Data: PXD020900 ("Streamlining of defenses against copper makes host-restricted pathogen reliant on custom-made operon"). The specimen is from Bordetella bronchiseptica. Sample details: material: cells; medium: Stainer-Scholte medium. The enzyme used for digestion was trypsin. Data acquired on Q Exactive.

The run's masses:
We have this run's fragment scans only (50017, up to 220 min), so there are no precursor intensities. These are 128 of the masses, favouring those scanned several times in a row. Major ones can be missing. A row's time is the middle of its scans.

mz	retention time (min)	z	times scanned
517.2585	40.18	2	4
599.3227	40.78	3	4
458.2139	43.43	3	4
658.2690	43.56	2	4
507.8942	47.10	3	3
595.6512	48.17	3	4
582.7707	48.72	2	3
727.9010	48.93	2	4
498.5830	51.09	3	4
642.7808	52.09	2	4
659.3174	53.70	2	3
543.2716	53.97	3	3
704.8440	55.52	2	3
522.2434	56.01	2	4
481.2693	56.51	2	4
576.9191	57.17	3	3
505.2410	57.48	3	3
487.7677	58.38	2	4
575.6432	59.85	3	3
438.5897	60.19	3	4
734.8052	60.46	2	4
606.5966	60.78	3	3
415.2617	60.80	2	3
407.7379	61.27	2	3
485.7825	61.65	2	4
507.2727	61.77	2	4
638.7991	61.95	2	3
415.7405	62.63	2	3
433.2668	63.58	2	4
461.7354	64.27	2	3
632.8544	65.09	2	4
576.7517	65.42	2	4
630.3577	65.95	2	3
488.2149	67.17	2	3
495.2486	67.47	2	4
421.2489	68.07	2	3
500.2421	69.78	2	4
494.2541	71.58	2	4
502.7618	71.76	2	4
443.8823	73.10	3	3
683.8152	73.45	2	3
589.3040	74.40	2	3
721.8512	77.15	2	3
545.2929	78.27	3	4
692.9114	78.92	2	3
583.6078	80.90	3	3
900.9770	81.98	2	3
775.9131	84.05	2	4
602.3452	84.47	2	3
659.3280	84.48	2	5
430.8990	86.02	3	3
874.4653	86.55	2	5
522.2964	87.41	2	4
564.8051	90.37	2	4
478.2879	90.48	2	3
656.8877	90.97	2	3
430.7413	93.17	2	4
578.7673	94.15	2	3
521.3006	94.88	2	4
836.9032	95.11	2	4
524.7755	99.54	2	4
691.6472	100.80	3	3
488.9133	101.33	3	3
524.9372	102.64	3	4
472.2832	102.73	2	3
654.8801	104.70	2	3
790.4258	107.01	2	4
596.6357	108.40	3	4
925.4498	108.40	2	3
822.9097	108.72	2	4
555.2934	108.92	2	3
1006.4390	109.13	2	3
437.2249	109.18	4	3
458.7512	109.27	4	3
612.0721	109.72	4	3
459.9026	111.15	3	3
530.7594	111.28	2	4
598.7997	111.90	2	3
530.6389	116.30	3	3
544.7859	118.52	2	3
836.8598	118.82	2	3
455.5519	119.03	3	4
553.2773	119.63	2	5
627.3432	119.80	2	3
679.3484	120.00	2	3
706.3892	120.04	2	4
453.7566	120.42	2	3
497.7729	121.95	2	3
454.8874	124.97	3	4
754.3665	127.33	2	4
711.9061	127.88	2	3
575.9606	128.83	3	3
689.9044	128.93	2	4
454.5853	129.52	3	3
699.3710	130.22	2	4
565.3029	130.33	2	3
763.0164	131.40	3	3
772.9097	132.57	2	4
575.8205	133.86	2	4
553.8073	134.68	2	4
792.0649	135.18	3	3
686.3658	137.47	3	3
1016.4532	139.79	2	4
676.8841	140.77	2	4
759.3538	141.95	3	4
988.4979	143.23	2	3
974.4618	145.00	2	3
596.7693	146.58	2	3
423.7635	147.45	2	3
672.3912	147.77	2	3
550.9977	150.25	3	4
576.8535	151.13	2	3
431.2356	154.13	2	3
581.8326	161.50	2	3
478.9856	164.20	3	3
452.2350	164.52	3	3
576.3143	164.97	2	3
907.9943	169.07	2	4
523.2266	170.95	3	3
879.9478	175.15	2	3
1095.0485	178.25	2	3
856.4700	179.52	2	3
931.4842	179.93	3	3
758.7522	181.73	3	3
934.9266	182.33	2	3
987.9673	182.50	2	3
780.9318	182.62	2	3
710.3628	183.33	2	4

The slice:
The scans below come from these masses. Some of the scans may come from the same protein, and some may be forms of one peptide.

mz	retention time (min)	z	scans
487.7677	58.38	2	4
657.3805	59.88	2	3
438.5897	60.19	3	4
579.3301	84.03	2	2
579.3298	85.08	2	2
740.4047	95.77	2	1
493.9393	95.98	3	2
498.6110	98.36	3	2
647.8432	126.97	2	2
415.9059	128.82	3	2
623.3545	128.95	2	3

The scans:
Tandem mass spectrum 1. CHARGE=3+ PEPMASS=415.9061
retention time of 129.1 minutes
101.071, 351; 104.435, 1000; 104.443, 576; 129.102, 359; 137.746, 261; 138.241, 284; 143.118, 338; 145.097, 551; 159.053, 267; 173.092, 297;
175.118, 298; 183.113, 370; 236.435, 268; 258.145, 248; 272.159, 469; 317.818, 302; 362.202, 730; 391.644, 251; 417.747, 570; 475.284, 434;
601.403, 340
Top candidate: TAVAVDTIISQK
Confidence in the match: 90%
Source protein: ATP synthase subunit alpha (atpA, Q7WEM7)
Fragment annotation: 362.202 is y3 | 475.284 is y4 | 173.092 is b2 | 272.159 is b3 | 129.102 is y1-18 | 258.145 is y2-17 | 145.097 is a2 | 101.071 is Q immonium

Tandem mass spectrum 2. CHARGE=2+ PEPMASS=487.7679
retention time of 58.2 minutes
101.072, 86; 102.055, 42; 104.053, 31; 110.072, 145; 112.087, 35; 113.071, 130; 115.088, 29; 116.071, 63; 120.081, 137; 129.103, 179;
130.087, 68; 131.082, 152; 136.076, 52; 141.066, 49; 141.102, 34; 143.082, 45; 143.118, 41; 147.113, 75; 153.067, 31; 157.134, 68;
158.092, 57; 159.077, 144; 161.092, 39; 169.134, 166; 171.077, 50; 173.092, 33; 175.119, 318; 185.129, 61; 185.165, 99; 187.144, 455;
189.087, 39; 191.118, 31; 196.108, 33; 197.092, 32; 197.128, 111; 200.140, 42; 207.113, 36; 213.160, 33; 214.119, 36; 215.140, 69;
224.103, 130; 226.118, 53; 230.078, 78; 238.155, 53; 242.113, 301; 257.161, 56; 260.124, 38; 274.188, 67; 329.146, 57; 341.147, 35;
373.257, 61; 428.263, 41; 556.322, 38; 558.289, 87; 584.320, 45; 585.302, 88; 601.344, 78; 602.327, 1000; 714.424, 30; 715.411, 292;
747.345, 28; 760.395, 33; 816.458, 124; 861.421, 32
Top candidate: ASTINN(+0.98)VVR
Confidence in the match: 60%
Competing matches: ASTIN(+0.98)NVVR (40%)
Source protein: ATP synthase subunit alpha (atpA, Q7WEM7)
Fragment annotation (first sequence): 175.119 is y1 | 274.188 is y2 | 373.257 is y3 | 602.327 is y5 | 715.411 is y6 | 816.458 is y7 | 159.077 is b2 | 260.124 is b3 | 158.092 is y1-17 | 257.161 is y2-17 | 585.302 is y5-17 | 141.066 is b2-18 | 242.113 is b3-18 | 131.082 is a2 | 161.092 is int(ST-28) | 171.077 is int(ST-18) | 187.144 is int(TI-28) | 189.087 is int(ST) | 197.128 is int(TI-18) | 215.140 is int(TI) | 230.078 is int(NN(+0.98)) | 329.146 is int(NN(+0.98)V) | 112.087 is R-17 immonium

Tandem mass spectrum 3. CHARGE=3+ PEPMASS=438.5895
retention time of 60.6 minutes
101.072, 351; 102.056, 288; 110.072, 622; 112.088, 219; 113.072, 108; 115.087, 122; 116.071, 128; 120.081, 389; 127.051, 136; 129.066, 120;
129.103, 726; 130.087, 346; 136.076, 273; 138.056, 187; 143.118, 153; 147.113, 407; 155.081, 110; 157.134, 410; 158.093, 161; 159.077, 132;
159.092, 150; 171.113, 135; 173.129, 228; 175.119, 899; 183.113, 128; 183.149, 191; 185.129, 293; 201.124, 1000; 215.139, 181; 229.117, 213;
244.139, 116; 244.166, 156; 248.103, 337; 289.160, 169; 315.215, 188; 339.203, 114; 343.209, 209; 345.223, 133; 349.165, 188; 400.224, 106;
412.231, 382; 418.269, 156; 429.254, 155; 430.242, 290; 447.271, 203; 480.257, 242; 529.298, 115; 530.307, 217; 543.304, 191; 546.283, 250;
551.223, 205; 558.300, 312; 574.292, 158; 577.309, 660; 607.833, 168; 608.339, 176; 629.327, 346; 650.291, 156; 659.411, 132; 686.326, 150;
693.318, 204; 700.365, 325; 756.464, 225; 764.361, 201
Top candidate: RSVSQPLQTGIK
Confidence in the match: 99%
Source protein: ATP synthase subunit alpha (atpA, Q7WEM7)
Fragment annotation: 147.113 is y1 | 418.269 is y4 | 659.411 is y6 | 756.464 is y7 | 244.139 is b2 | 343.209 is b3 | 430.242 is b4 | 558.300 is b5 | 129.103 is y1-18 | 130.087 is y1-17 | 201.124 is y4-17^2+ | 529.298 is y5-17 | 412.231 is b4-18 | 315.215 is a3 | 530.307 is a5 | 339.203 is int(QPL) | 101.072 is Q immonium | 112.088 is R-17 immonium

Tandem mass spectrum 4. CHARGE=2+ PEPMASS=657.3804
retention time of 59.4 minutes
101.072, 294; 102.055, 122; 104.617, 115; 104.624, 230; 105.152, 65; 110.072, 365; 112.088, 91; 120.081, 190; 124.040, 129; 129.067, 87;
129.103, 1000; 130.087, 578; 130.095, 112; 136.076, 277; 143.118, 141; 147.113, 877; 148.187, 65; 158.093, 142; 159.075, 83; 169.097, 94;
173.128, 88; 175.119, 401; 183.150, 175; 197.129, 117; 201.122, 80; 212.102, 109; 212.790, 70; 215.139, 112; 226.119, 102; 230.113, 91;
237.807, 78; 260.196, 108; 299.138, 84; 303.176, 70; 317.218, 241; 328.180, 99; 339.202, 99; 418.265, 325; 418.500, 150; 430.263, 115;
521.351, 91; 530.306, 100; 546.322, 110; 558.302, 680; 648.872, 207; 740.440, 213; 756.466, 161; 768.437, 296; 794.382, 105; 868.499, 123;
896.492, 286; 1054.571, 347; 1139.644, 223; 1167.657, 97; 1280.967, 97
Same neutral mass as scan 3, at another charge. Recurring here: scan 3's b5, y1, y4 and y7.
Top candidate: RSVSQPLQTGIK
Confidence in the match: 99%
Source protein: ATP synthase subunit alpha (atpA, Q7WEM7)
Fragment annotation: 147.113 is y1 | 260.196 is y2 | 317.218 is y3 | 418.265 is y4 | 546.322 is y5 | 756.466 is y7 | 558.302 is b5 | 328.180 is b6^2+ | 768.437 is b7 | 896.492 is b8 | 1054.571 is b10 | 1167.657 is b11 | 129.103 is y1-18 | 130.087 is y1-17 | 1139.644 is y11-18 | 530.306 is a5 | 740.440 is a7 | 868.499 is a8 | 648.872 is precursor-17^2+ | 159.075 is int(TG) | 212.102 is int(QT-18) | 226.119 is int(QP) | 230.113 is int(QT) | 339.202 is int(QPL) | 101.072 is Q immonium | 112.088 is R-17 immonium

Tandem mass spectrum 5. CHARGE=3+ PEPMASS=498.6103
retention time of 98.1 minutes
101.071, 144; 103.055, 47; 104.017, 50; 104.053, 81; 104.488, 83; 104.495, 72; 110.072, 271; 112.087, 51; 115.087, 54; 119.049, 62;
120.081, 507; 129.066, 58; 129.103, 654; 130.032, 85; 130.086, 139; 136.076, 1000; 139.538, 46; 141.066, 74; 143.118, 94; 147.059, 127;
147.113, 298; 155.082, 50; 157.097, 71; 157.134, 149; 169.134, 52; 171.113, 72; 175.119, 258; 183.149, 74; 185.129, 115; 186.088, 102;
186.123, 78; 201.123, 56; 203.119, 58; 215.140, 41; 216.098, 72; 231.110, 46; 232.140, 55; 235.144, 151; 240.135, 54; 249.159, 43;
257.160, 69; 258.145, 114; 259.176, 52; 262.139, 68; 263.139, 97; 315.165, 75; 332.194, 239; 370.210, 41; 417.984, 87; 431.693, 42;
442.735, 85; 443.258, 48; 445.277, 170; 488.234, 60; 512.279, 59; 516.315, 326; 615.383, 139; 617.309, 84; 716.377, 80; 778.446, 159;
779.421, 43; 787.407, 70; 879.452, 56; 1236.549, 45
Top candidate: GKGVTC(+71.04)VYVAIGQK
Confidence in the match: 90%
Source protein: ATP synthase subunit alpha (atpA, Q7WEM7)
Fragment annotation: 147.113 is y1 | 332.194 is y3 | 445.277 is y4 | 516.315 is y5 | 615.383 is y6 | 778.446 is y7 | 186.123 is b2 | 443.258 is b5 | 617.309 is b6 | 716.377 is b7 | 129.103 is y1-18 | 130.086 is y1-17 | 257.160 is y2-18 | 258.145 is y2-17 | 315.165 is y3-17 | 370.210 is int(AIGQ) | 101.071 is Q immonium | 136.076 is Y immonium

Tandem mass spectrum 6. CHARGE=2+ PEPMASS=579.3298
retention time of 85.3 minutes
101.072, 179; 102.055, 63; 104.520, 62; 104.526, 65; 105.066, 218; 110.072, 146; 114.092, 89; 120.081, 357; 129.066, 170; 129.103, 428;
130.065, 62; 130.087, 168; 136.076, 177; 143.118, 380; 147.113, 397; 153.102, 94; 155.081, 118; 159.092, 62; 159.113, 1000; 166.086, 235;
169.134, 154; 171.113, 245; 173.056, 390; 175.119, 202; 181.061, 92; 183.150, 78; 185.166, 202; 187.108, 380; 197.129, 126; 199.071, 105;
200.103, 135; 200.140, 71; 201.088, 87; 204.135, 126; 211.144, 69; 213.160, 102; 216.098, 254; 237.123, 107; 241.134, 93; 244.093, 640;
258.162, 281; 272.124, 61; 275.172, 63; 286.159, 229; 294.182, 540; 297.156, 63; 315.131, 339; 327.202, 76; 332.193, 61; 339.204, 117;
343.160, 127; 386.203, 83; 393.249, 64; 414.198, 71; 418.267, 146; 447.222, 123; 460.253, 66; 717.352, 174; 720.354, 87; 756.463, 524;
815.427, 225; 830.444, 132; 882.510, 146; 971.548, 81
Relative to scan 4, the neutral mass is about 156.10 Da lighter. Recurring here: that scan's y1, y4 and y7.
Top candidate: SVSQPLQTGIK
Confidence in the match: 90%
Source protein: ATP synthase subunit alpha (atpA, Q7WEM7)
Fragment annotation: 147.113 is y1 | 418.267 is y4 | 756.463 is y7 | 971.548 is y9 | 187.108 is b2 | 129.103 is y1-18 | 130.087 is y1-17 | 159.113 is a2 | 339.204 is int(QPL) | 101.072 is Q immonium

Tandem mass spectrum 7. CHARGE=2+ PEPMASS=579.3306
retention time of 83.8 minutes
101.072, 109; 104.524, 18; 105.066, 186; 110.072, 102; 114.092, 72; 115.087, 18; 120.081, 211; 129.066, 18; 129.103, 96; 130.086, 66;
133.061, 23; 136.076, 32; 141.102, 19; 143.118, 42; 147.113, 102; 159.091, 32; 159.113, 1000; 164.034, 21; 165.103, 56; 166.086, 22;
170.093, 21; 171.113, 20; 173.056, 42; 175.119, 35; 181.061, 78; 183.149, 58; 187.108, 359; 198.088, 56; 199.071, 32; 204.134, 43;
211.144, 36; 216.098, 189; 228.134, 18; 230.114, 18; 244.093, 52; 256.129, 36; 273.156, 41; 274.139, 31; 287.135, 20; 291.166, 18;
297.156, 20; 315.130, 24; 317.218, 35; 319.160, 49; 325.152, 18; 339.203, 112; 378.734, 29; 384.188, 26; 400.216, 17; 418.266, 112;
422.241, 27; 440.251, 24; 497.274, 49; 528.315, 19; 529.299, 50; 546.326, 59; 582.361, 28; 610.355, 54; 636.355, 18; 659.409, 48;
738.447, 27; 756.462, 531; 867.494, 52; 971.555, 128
Same precursor as scan 6, but 2 min earlier. Recurring here: scan 6's b2, y1, y4, y7 and y9.
Top candidate: SVSQPLQTGIK
Confidence in the match: 99%
Source protein: ATP synthase subunit alpha (atpA, Q7WEM7)
Fragment annotation: 147.113 is y1 | 317.218 is y3 | 418.266 is y4 | 546.326 is y5 | 659.409 is y6 | 756.462 is y7 | 378.734 is y7^2+ | 971.555 is y9 | 187.108 is b2 | 274.139 is b3 | 129.103 is y1-18 | 130.086 is y1-17 | 528.315 is y5-18 | 529.299 is y5-17 | 738.447 is y7-18 | 867.494 is y8-17 | 256.129 is b3-18 | 384.188 is b4-18 | 159.113 is a2 | 143.118 is int(GI-28) | 171.113 is int(GI) | 183.149 is int(PL-28) | 198.088 is int(SQ-18) | 211.144 is int(PL) | 216.098 is int(SQ) | 230.114 is int(QT) | 287.135 is int(QTG) | 339.203 is int(QPL) | 400.216 is int(LQTG) | 440.251 is int(PLQT) | 497.274 is int(PLQTG) | 610.355 is int(PLQTGI) | 101.072 is Q immonium

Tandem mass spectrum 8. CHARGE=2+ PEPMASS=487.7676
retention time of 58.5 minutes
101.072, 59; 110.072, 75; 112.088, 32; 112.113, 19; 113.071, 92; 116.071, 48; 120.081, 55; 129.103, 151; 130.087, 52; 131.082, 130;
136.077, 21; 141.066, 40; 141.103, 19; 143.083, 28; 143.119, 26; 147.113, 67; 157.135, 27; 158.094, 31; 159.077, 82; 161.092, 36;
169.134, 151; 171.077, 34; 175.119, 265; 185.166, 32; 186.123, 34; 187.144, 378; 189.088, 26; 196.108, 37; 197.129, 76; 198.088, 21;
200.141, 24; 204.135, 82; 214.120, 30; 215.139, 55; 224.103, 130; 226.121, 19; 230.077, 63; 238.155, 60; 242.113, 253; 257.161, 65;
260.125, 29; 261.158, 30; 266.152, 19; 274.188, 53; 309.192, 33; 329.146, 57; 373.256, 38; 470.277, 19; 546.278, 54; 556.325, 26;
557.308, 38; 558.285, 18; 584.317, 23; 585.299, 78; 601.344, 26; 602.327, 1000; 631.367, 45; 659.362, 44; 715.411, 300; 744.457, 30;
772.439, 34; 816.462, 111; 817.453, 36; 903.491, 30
Top candidate: ASTIN(+0.98)NVVR
Confidence in the match: 70%
Competing matches: ASTINN(+0.98)VVR (25%)
Source protein: ATP synthase subunit alpha (atpA, Q7WEM7)
Fragment annotation (first sequence): 175.119 is y1 | 274.188 is y2 | 373.256 is y3 | 602.327 is y5 | 715.411 is y6 | 816.462 is y7 | 903.491 is y8 | 159.077 is b2 | 260.125 is b3 | 158.094 is y1-17 | 257.161 is y2-17 | 470.277 is y4-17 | 585.299 is y5-17 | 141.066 is b2-18 | 242.113 is b3-18 | 131.082 is a2 | 161.092 is int(ST-28) | 171.077 is int(ST-18) | 186.123 is int(NV-28) | 187.144 is int(TI-28) | 189.088 is int(ST) | 197.129 is int(TI-18) | 214.120 is int(NV) | 215.139 is int(TI) | 230.077 is int(N(+0.98)N) | 329.146 is int(N(+0.98)NV) | 112.088 is R-17 immonium

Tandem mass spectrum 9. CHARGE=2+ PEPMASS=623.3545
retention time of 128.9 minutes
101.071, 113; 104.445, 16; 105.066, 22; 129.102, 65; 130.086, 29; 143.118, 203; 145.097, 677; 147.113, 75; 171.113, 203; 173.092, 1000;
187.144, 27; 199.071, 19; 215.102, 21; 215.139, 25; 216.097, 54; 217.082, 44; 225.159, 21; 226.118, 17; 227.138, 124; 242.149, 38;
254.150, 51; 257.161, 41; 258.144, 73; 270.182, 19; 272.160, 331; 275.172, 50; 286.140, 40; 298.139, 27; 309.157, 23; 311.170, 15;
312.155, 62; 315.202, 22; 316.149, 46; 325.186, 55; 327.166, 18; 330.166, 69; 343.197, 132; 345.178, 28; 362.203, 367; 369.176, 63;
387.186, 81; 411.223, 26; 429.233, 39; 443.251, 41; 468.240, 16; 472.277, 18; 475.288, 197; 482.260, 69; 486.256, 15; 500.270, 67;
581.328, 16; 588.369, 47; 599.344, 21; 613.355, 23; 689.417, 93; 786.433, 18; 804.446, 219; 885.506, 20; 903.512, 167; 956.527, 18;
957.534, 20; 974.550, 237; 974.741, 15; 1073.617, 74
The same neutral mass as scan 1, at another charge and at about the same time. Recurring here: scan 1's b2, b3, y3 and y4.
Top candidate: TAVAVDTIISQK
Confidence in the match: 99%
Source protein: ATP synthase subunit alpha (atpA, Q7WEM7)
Fragment annotation: 147.113 is y1 | 275.172 is y2 | 362.203 is y3 | 475.288 is y4 | 588.369 is y5 | 689.417 is y6 | 804.446 is y7 | 903.512 is y8 | 974.550 is y9 | 1073.617 is y10 | 173.092 is b2 | 272.160 is b3 | 343.197 is b4 | 129.102 is y1-18 | 130.086 is y1-17 | 257.161 is y2-18 | 258.144 is y2-17 | 345.178 is y3-17 | 786.433 is y7-18 | 885.506 is y8-18 | 443.251 is y8-18^2+ | 254.150 is b3-18 | 325.186 is b4-18 | 145.097 is a2 | 315.202 is a4 | 143.118 is int(AV-28) | 171.113 is int(AV) | 187.144 is int(TI-28) | 199.071 is int(DT-18) | 215.102 is int(VD) | 215.139 is int(TI) | 216.097 is int(SQ) | 217.082 is int(DT) | 242.149 is int(AVA) | 270.182 is int(VAV) | 286.140 is int(AVD) | 298.139 is int(VDT-18) | 312.155 is int(DTI-18) | 316.149 is int(VDT) | 330.166 is int(DTI) | 387.186 is int(AVDT) | 429.233 is int(VDTI) | 101.071 is Q immonium

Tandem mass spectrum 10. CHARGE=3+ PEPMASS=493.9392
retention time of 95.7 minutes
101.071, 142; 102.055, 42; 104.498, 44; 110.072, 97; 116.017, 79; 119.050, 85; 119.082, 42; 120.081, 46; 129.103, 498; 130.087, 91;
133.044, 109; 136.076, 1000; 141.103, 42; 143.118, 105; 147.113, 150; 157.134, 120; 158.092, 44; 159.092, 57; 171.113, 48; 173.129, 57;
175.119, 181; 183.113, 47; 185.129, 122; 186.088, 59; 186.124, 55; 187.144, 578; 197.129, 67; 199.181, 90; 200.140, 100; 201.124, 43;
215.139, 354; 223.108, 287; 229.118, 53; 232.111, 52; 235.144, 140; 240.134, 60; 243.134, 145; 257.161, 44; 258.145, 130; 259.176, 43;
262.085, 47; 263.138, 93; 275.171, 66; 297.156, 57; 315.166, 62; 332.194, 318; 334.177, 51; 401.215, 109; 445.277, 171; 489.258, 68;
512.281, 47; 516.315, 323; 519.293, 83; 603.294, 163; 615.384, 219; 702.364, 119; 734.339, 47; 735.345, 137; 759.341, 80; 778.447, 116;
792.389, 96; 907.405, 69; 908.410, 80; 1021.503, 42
Compared with scan 5, this peptide measures about 14.01 Da lighter. Recurring here: that scan's b2, y1, y3, y4, y5, y6 and y7. Moved by the same mass: scan 5's b6 to 603.294, b7 to 702.364.
Top candidate: GKGVTC(+57.02)VYVAIGQK
Confidence in the match: 99%
Source protein: ATP synthase subunit alpha (atpA, Q7WEM7)
Fragment annotation: 147.113 is y1 | 275.171 is y2 | 332.194 is y3 | 445.277 is y4 | 516.315 is y5 | 615.384 is y6 | 778.447 is y7 | 186.124 is b2 | 603.294 is b6 | 702.364 is b7 | 129.103 is y1-18 | 130.087 is y1-17 | 257.161 is y2-18 | 258.145 is y2-17 | 315.166 is y3-17 | 334.177 is int(YVA) | 101.071 is Q immonium | 133.044 is C(cam) immonium | 136.076 is Y immonium

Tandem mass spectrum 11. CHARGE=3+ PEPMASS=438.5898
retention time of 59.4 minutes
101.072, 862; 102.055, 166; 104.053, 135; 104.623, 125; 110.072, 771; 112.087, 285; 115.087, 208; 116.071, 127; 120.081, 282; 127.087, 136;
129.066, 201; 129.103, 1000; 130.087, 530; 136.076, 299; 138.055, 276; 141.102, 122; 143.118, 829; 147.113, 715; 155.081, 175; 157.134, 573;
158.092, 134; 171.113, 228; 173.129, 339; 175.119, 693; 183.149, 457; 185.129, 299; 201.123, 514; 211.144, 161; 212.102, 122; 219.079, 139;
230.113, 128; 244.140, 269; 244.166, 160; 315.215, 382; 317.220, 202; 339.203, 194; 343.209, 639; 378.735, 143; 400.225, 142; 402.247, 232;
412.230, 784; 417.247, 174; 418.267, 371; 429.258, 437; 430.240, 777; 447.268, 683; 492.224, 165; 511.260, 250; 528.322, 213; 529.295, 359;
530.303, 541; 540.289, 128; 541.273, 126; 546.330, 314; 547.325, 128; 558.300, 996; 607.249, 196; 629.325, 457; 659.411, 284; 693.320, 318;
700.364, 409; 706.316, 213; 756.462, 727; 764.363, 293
The same precursor as scan 3. Recurring here: that scan's b2, b3, b4, b5, y1, y4, y6 and y7.
Top candidate: RSVSQPLQTGIK
Confidence in the match: 99%
Source protein: ATP synthase subunit alpha (atpA, Q7WEM7)
Fragment annotation: 147.113 is y1 | 317.220 is y3 | 418.267 is y4 | 546.330 is y5 | 659.411 is y6 | 756.462 is y7 | 378.735 is y7^2+ | 244.140 is b2 | 343.209 is b3 | 430.240 is b4 | 558.300 is b5 | 129.103 is y1-18 | 130.087 is y1-17 | 201.123 is y4-17^2+ | 529.295 is y5-17 | 412.230 is b4-18 | 540.289 is b5-18 | 541.273 is b5-17 | 315.215 is a3 | 402.247 is a4 | 530.303 is a5 | 339.203 is int(QPL) | 101.072 is Q immonium | 112.087 is R-17 immonium

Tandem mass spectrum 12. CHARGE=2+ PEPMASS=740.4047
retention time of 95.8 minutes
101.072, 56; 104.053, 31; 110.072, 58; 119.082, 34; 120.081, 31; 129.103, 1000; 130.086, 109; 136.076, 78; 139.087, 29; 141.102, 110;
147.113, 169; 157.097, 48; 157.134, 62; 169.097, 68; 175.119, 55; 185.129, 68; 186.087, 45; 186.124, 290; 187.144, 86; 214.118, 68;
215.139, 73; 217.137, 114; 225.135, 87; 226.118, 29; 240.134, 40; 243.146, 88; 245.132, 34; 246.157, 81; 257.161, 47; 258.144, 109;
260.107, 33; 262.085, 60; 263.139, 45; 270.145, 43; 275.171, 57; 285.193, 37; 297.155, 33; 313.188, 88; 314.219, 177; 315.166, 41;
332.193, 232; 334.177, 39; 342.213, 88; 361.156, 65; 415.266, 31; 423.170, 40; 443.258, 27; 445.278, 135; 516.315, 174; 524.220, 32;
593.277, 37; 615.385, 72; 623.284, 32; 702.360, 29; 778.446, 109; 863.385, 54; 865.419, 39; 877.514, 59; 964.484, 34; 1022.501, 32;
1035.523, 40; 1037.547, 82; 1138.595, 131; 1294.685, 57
The same neutral mass as scan 10, at another charge and at about the same time. The peaks in common include that scan's b7, y1, y2, y3, y4, y5, y6 and y7.
Top candidate: GKGVTC(+57.02)VYVAIGQK
Confidence in the match: 99%
Source protein: ATP synthase subunit alpha (atpA, Q7WEM7)
Fragment annotation: 147.113 is y1 | 275.171 is y2 | 332.193 is y3 | 445.278 is y4 | 516.315 is y5 | 615.385 is y6 | 778.446 is y7 | 877.514 is y8 | 1037.547 is y9 | 1138.595 is y10 | 1294.685 is y12 | 186.124 is b2 | 243.146 is b3 | 342.213 is b4 | 443.258 is b5 | 702.360 is b7 | 865.419 is b8 | 964.484 is b9 | 1035.523 is b10 | 129.103 is y1-18 | 130.086 is y1-17 | 257.161 is y2-18 | 258.144 is y2-17 | 315.166 is y3-17 | 169.097 is b2-17 | 225.135 is b3-18 | 226.118 is b3-17 | 314.219 is a4 | 415.266 is a5 | 157.097 is int(GV) | 157.134 is int(AI-28) | 185.129 is int(AI) | 186.087 is int(GQ) | 260.107 is int(C(+57.02)V) | 262.085 is int(TC(+57.02)) | 263.139 is int(VY) | 285.193 is int(KGV) | 334.177 is int(YVA) | 361.156 is int(VTC(+57.02)) | 423.170 is int(C(+57.02)VY) | 524.220 is int(TC(+57.02)VY) | 101.072 is Q immonium | 136.076 is Y immonium

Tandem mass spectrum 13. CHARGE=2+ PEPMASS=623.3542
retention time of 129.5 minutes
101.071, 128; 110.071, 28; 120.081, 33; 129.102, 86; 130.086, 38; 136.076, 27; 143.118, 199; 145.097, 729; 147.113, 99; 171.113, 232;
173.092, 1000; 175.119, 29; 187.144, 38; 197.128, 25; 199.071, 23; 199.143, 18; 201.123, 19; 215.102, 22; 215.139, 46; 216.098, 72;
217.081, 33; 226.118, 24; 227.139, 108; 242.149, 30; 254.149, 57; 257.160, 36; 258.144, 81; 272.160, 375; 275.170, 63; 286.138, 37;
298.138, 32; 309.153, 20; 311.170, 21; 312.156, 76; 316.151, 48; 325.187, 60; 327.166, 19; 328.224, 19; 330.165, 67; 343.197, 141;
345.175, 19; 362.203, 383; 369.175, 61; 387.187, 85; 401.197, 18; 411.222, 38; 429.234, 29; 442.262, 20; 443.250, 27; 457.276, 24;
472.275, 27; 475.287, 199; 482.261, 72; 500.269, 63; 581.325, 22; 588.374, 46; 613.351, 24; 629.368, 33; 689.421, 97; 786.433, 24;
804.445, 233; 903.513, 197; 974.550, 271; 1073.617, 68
The same precursor as scan 9. Recurring here: scan 9's y3, y4, y5, y6, y7, y8, y9 and y10.
Top candidate: TAVAVDTIISQK
Confidence in the match: 99%
Source protein: ATP synthase subunit alpha (atpA, Q7WEM7)
Fragment annotation: 147.113 is y1 | 275.170 is y2 | 362.203 is y3 | 475.287 is y4 | 588.374 is y5 | 689.421 is y6 | 804.445 is y7 | 903.513 is y8 | 974.550 is y9 | 1073.617 is y10 | 173.092 is b2 | 272.160 is b3 | 343.197 is b4 | 442.262 is b5 | 129.102 is y1-18 | 130.086 is y1-17 | 257.160 is y2-18 | 258.144 is y2-17 | 345.175 is y3-17 | 457.276 is y4-18 | 786.433 is y7-18 | 443.250 is y8-18^2+ | 254.149 is b3-18 | 325.187 is b4-18 | 145.097 is a2 | 143.118 is int(AV-28) | 171.113 is int(AV) | 187.144 is int(TI-28) | 197.128 is int(TI-18) | 199.071 is int(DT-18) | 201.123 is int(IS) | 215.102 is int(VD) | 215.139 is int(TI) | 216.098 is int(SQ) | 217.081 is int(DT) | 242.149 is int(AVA) | 286.138 is int(AVD) | 298.138 is int(VDT-18) | 312.156 is int(DTI-18) | 316.151 is int(VDT) | 328.224 is int(TII) | 330.165 is int(DTI) | 387.187 is int(AVDT) | 429.234 is int(VDTI) | 101.071 is Q immonium

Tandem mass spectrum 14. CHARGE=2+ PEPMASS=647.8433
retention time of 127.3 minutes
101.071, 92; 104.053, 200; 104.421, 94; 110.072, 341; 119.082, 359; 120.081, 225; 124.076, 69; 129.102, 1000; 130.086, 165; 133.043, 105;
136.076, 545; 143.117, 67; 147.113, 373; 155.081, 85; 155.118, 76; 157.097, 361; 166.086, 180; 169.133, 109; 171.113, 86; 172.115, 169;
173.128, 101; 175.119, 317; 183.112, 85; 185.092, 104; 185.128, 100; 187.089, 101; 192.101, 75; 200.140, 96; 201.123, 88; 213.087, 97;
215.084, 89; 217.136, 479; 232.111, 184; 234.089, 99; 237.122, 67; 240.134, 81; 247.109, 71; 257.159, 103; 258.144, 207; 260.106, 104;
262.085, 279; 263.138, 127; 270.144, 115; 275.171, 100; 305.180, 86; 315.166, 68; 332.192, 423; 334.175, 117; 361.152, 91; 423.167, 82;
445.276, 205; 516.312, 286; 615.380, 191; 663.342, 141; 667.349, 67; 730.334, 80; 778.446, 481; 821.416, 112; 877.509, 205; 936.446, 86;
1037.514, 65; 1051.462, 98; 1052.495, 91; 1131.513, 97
Relative to scan 12, this peptide measures about 185.12 Da lighter. Shared peaks include scan 12's y1, y2, y3, y4, y5, y6, y7 and y8.
Top candidate: GVTC(+57.02)VYVAIGQK
Confidence in the match: 99%
Source protein: ATP synthase subunit alpha (atpA, Q7WEM7)
Fragment annotation: 147.113 is y1 | 275.171 is y2 | 332.192 is y3 | 445.276 is y4 | 516.312 is y5 | 615.380 is y6 | 778.446 is y7 | 877.509 is y8 | 157.097 is b2 | 258.144 is b3 | 130.086 is y1-17 | 257.159 is y2-18 | 315.166 is y3-17 | 240.134 is b3-18 | 129.102 is a2 | 143.117 is int(VA-28) | 171.113 is int(VA) | 173.128 is int(VT-28) | 183.112 is int(VT-18) | 185.128 is int(AI) | 201.123 is int(VT) | 232.111 is int(C(+57.02)V-28) | 234.089 is int(TC(+57.02)-28) | 260.106 is int(C(+57.02)V) | 262.085 is int(TC(+57.02)) | 263.138 is int(VY) | 334.175 is int(YVA) | 361.152 is int(VTC(+57.02)) | 423.167 is int(C(+57.02)VY) | 101.071 is Q immonium | 133.043 is C(cam) immonium | 136.076 is Y immonium

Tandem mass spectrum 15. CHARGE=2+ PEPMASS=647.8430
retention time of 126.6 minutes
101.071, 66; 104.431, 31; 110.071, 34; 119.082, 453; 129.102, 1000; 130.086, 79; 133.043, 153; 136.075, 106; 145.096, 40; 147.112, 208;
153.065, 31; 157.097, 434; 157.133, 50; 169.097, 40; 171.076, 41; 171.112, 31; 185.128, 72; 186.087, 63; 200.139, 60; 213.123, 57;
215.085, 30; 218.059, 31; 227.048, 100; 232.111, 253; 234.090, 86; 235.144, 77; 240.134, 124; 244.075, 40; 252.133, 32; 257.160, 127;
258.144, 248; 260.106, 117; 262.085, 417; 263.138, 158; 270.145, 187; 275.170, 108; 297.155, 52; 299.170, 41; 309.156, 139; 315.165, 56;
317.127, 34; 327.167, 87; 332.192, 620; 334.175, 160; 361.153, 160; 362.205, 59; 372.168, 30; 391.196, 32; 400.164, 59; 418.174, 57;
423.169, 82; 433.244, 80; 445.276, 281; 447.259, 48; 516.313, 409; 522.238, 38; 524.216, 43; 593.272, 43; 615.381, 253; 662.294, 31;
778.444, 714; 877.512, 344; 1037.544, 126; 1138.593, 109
The same precursor as scan 14. The peaks in common include that scan's y1, y2, y3, y4, y5, y6, y7 and y8.
Top candidate: GVTC(+57.02)VYVAIGQK
Confidence in the match: 99%
Source protein: ATP synthase subunit alpha (atpA, Q7WEM7)
Fragment annotation: 147.112 is y1 | 275.170 is y2 | 332.192 is y3 | 445.276 is y4 | 516.313 is y5 | 615.381 is y6 | 778.444 is y7 | 877.512 is y8 | 1037.544 is y9 | 1138.593 is y10 | 157.097 is b2 | 258.144 is b3 | 418.174 is b4 | 130.086 is y1-17 | 257.160 is y2-18 | 315.165 is y3-17 | 240.134 is b3-18 | 400.164 is b4-18 | 662.294 is b6-18 | 129.102 is a2 | 157.133 is int(AI-28) | 171.112 is int(VA) | 185.128 is int(AI) | 186.087 is int(GQ) | 232.111 is int(C(+57.02)V-28) | 234.090 is int(TC(+57.02)-28) | 235.144 is int(VY-28) | 244.075 is int(TC(+57.02)-18) | 260.106 is int(C(+57.02)V) | 262.085 is int(TC(+57.02)) | 263.138 is int(VY) | 299.170 is int(IGQ) | 334.175 is int(YVA) | 361.153 is int(VTC(+57.02)) | 362.205 is int(VYV) | 423.169 is int(C(+57.02)VY) | 433.244 is int(VYVA) | 447.259 is int(YVAI) | 522.238 is int(C(+57.02)VYV) | 524.216 is int(TC(+57.02)VY) | 101.071 is Q immonium | 133.043 is C(cam) immonium | 136.075 is Y immonium

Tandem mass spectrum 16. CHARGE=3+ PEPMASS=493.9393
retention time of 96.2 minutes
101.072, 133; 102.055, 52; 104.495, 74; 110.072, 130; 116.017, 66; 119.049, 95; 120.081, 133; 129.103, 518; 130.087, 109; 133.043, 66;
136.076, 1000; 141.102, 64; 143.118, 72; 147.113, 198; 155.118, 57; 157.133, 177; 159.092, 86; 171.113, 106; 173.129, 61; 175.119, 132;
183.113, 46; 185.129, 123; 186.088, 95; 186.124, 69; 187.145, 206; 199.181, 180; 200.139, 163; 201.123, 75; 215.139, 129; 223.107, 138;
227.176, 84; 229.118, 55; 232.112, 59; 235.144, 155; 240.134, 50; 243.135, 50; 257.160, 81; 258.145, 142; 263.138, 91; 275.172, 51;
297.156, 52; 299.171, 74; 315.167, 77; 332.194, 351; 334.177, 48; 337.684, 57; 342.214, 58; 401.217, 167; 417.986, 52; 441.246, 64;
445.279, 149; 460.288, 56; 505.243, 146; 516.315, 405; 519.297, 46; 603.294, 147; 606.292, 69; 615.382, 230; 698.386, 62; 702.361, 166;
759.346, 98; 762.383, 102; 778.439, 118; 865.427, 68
The same precursor as scan 10. Shared peaks include that scan's b6, b7, y1, y2, y3, y4, y5 and y6.
Top candidate: GKGVTC(+57.02)VYVAIGQK
Confidence in the match: 99%
Source protein: ATP synthase subunit alpha (atpA, Q7WEM7)
Fragment annotation: 147.113 is y1 | 275.172 is y2 | 332.194 is y3 | 445.279 is y4 | 516.315 is y5 | 615.382 is y6 | 186.124 is b2 | 342.214 is b4 | 603.294 is b6 | 702.361 is b7 | 865.427 is b8 | 129.103 is y1-18 | 130.087 is y1-17 | 257.160 is y2-18 | 258.145 is y2-17 | 315.167 is y3-17 | 143.118 is int(VA-28) | 157.133 is int(AI-28) | 171.113 is int(VA) | 173.129 is int(VT-28) | 183.113 is int(VT-18) | 185.129 is int(AI) | 186.088 is int(GQ) | 201.123 is int(VT) | 235.144 is int(VY-28) | 263.138 is int(VY) | 299.171 is int(IGQ) | 334.177 is int(YVA) | 101.072 is Q immonium | 133.043 is C(cam) immonium | 136.076 is Y immonium

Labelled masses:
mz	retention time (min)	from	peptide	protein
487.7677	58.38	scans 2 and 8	ASTIN(+0.98)NVVR (site uncertain)	atpA
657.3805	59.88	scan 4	RSVSQPLQTGIK	atpA
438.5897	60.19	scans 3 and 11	RSVSQPLQTGIK	atpA
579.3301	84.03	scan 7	SVSQPLQTGIK	atpA
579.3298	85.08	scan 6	SVSQPLQTGIK	atpA
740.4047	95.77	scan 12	GKGVTC(+57.02)VYVAIGQK	atpA
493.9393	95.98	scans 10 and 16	GKGVTC(+57.02)VYVAIGQK	atpA
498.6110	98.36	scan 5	GKGVTC(+71.04)VYVAIGQK	atpA
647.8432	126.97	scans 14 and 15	GVTC(+57.02)VYVAIGQK	atpA
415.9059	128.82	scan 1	TAVAVDTIISQK	atpA
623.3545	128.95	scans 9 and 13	TAVAVDTIISQK	atpA

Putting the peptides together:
- Scans 1, 2, 3, 4, 5, 6, 7, 8, 9, 10, 11, 12, 13, 14, 15 and 16: 6 peptides of ATP synthase subunit alpha (atpA, Q7WEM7). These scans cover residues 140-151 and 176-210 of its 513 residues.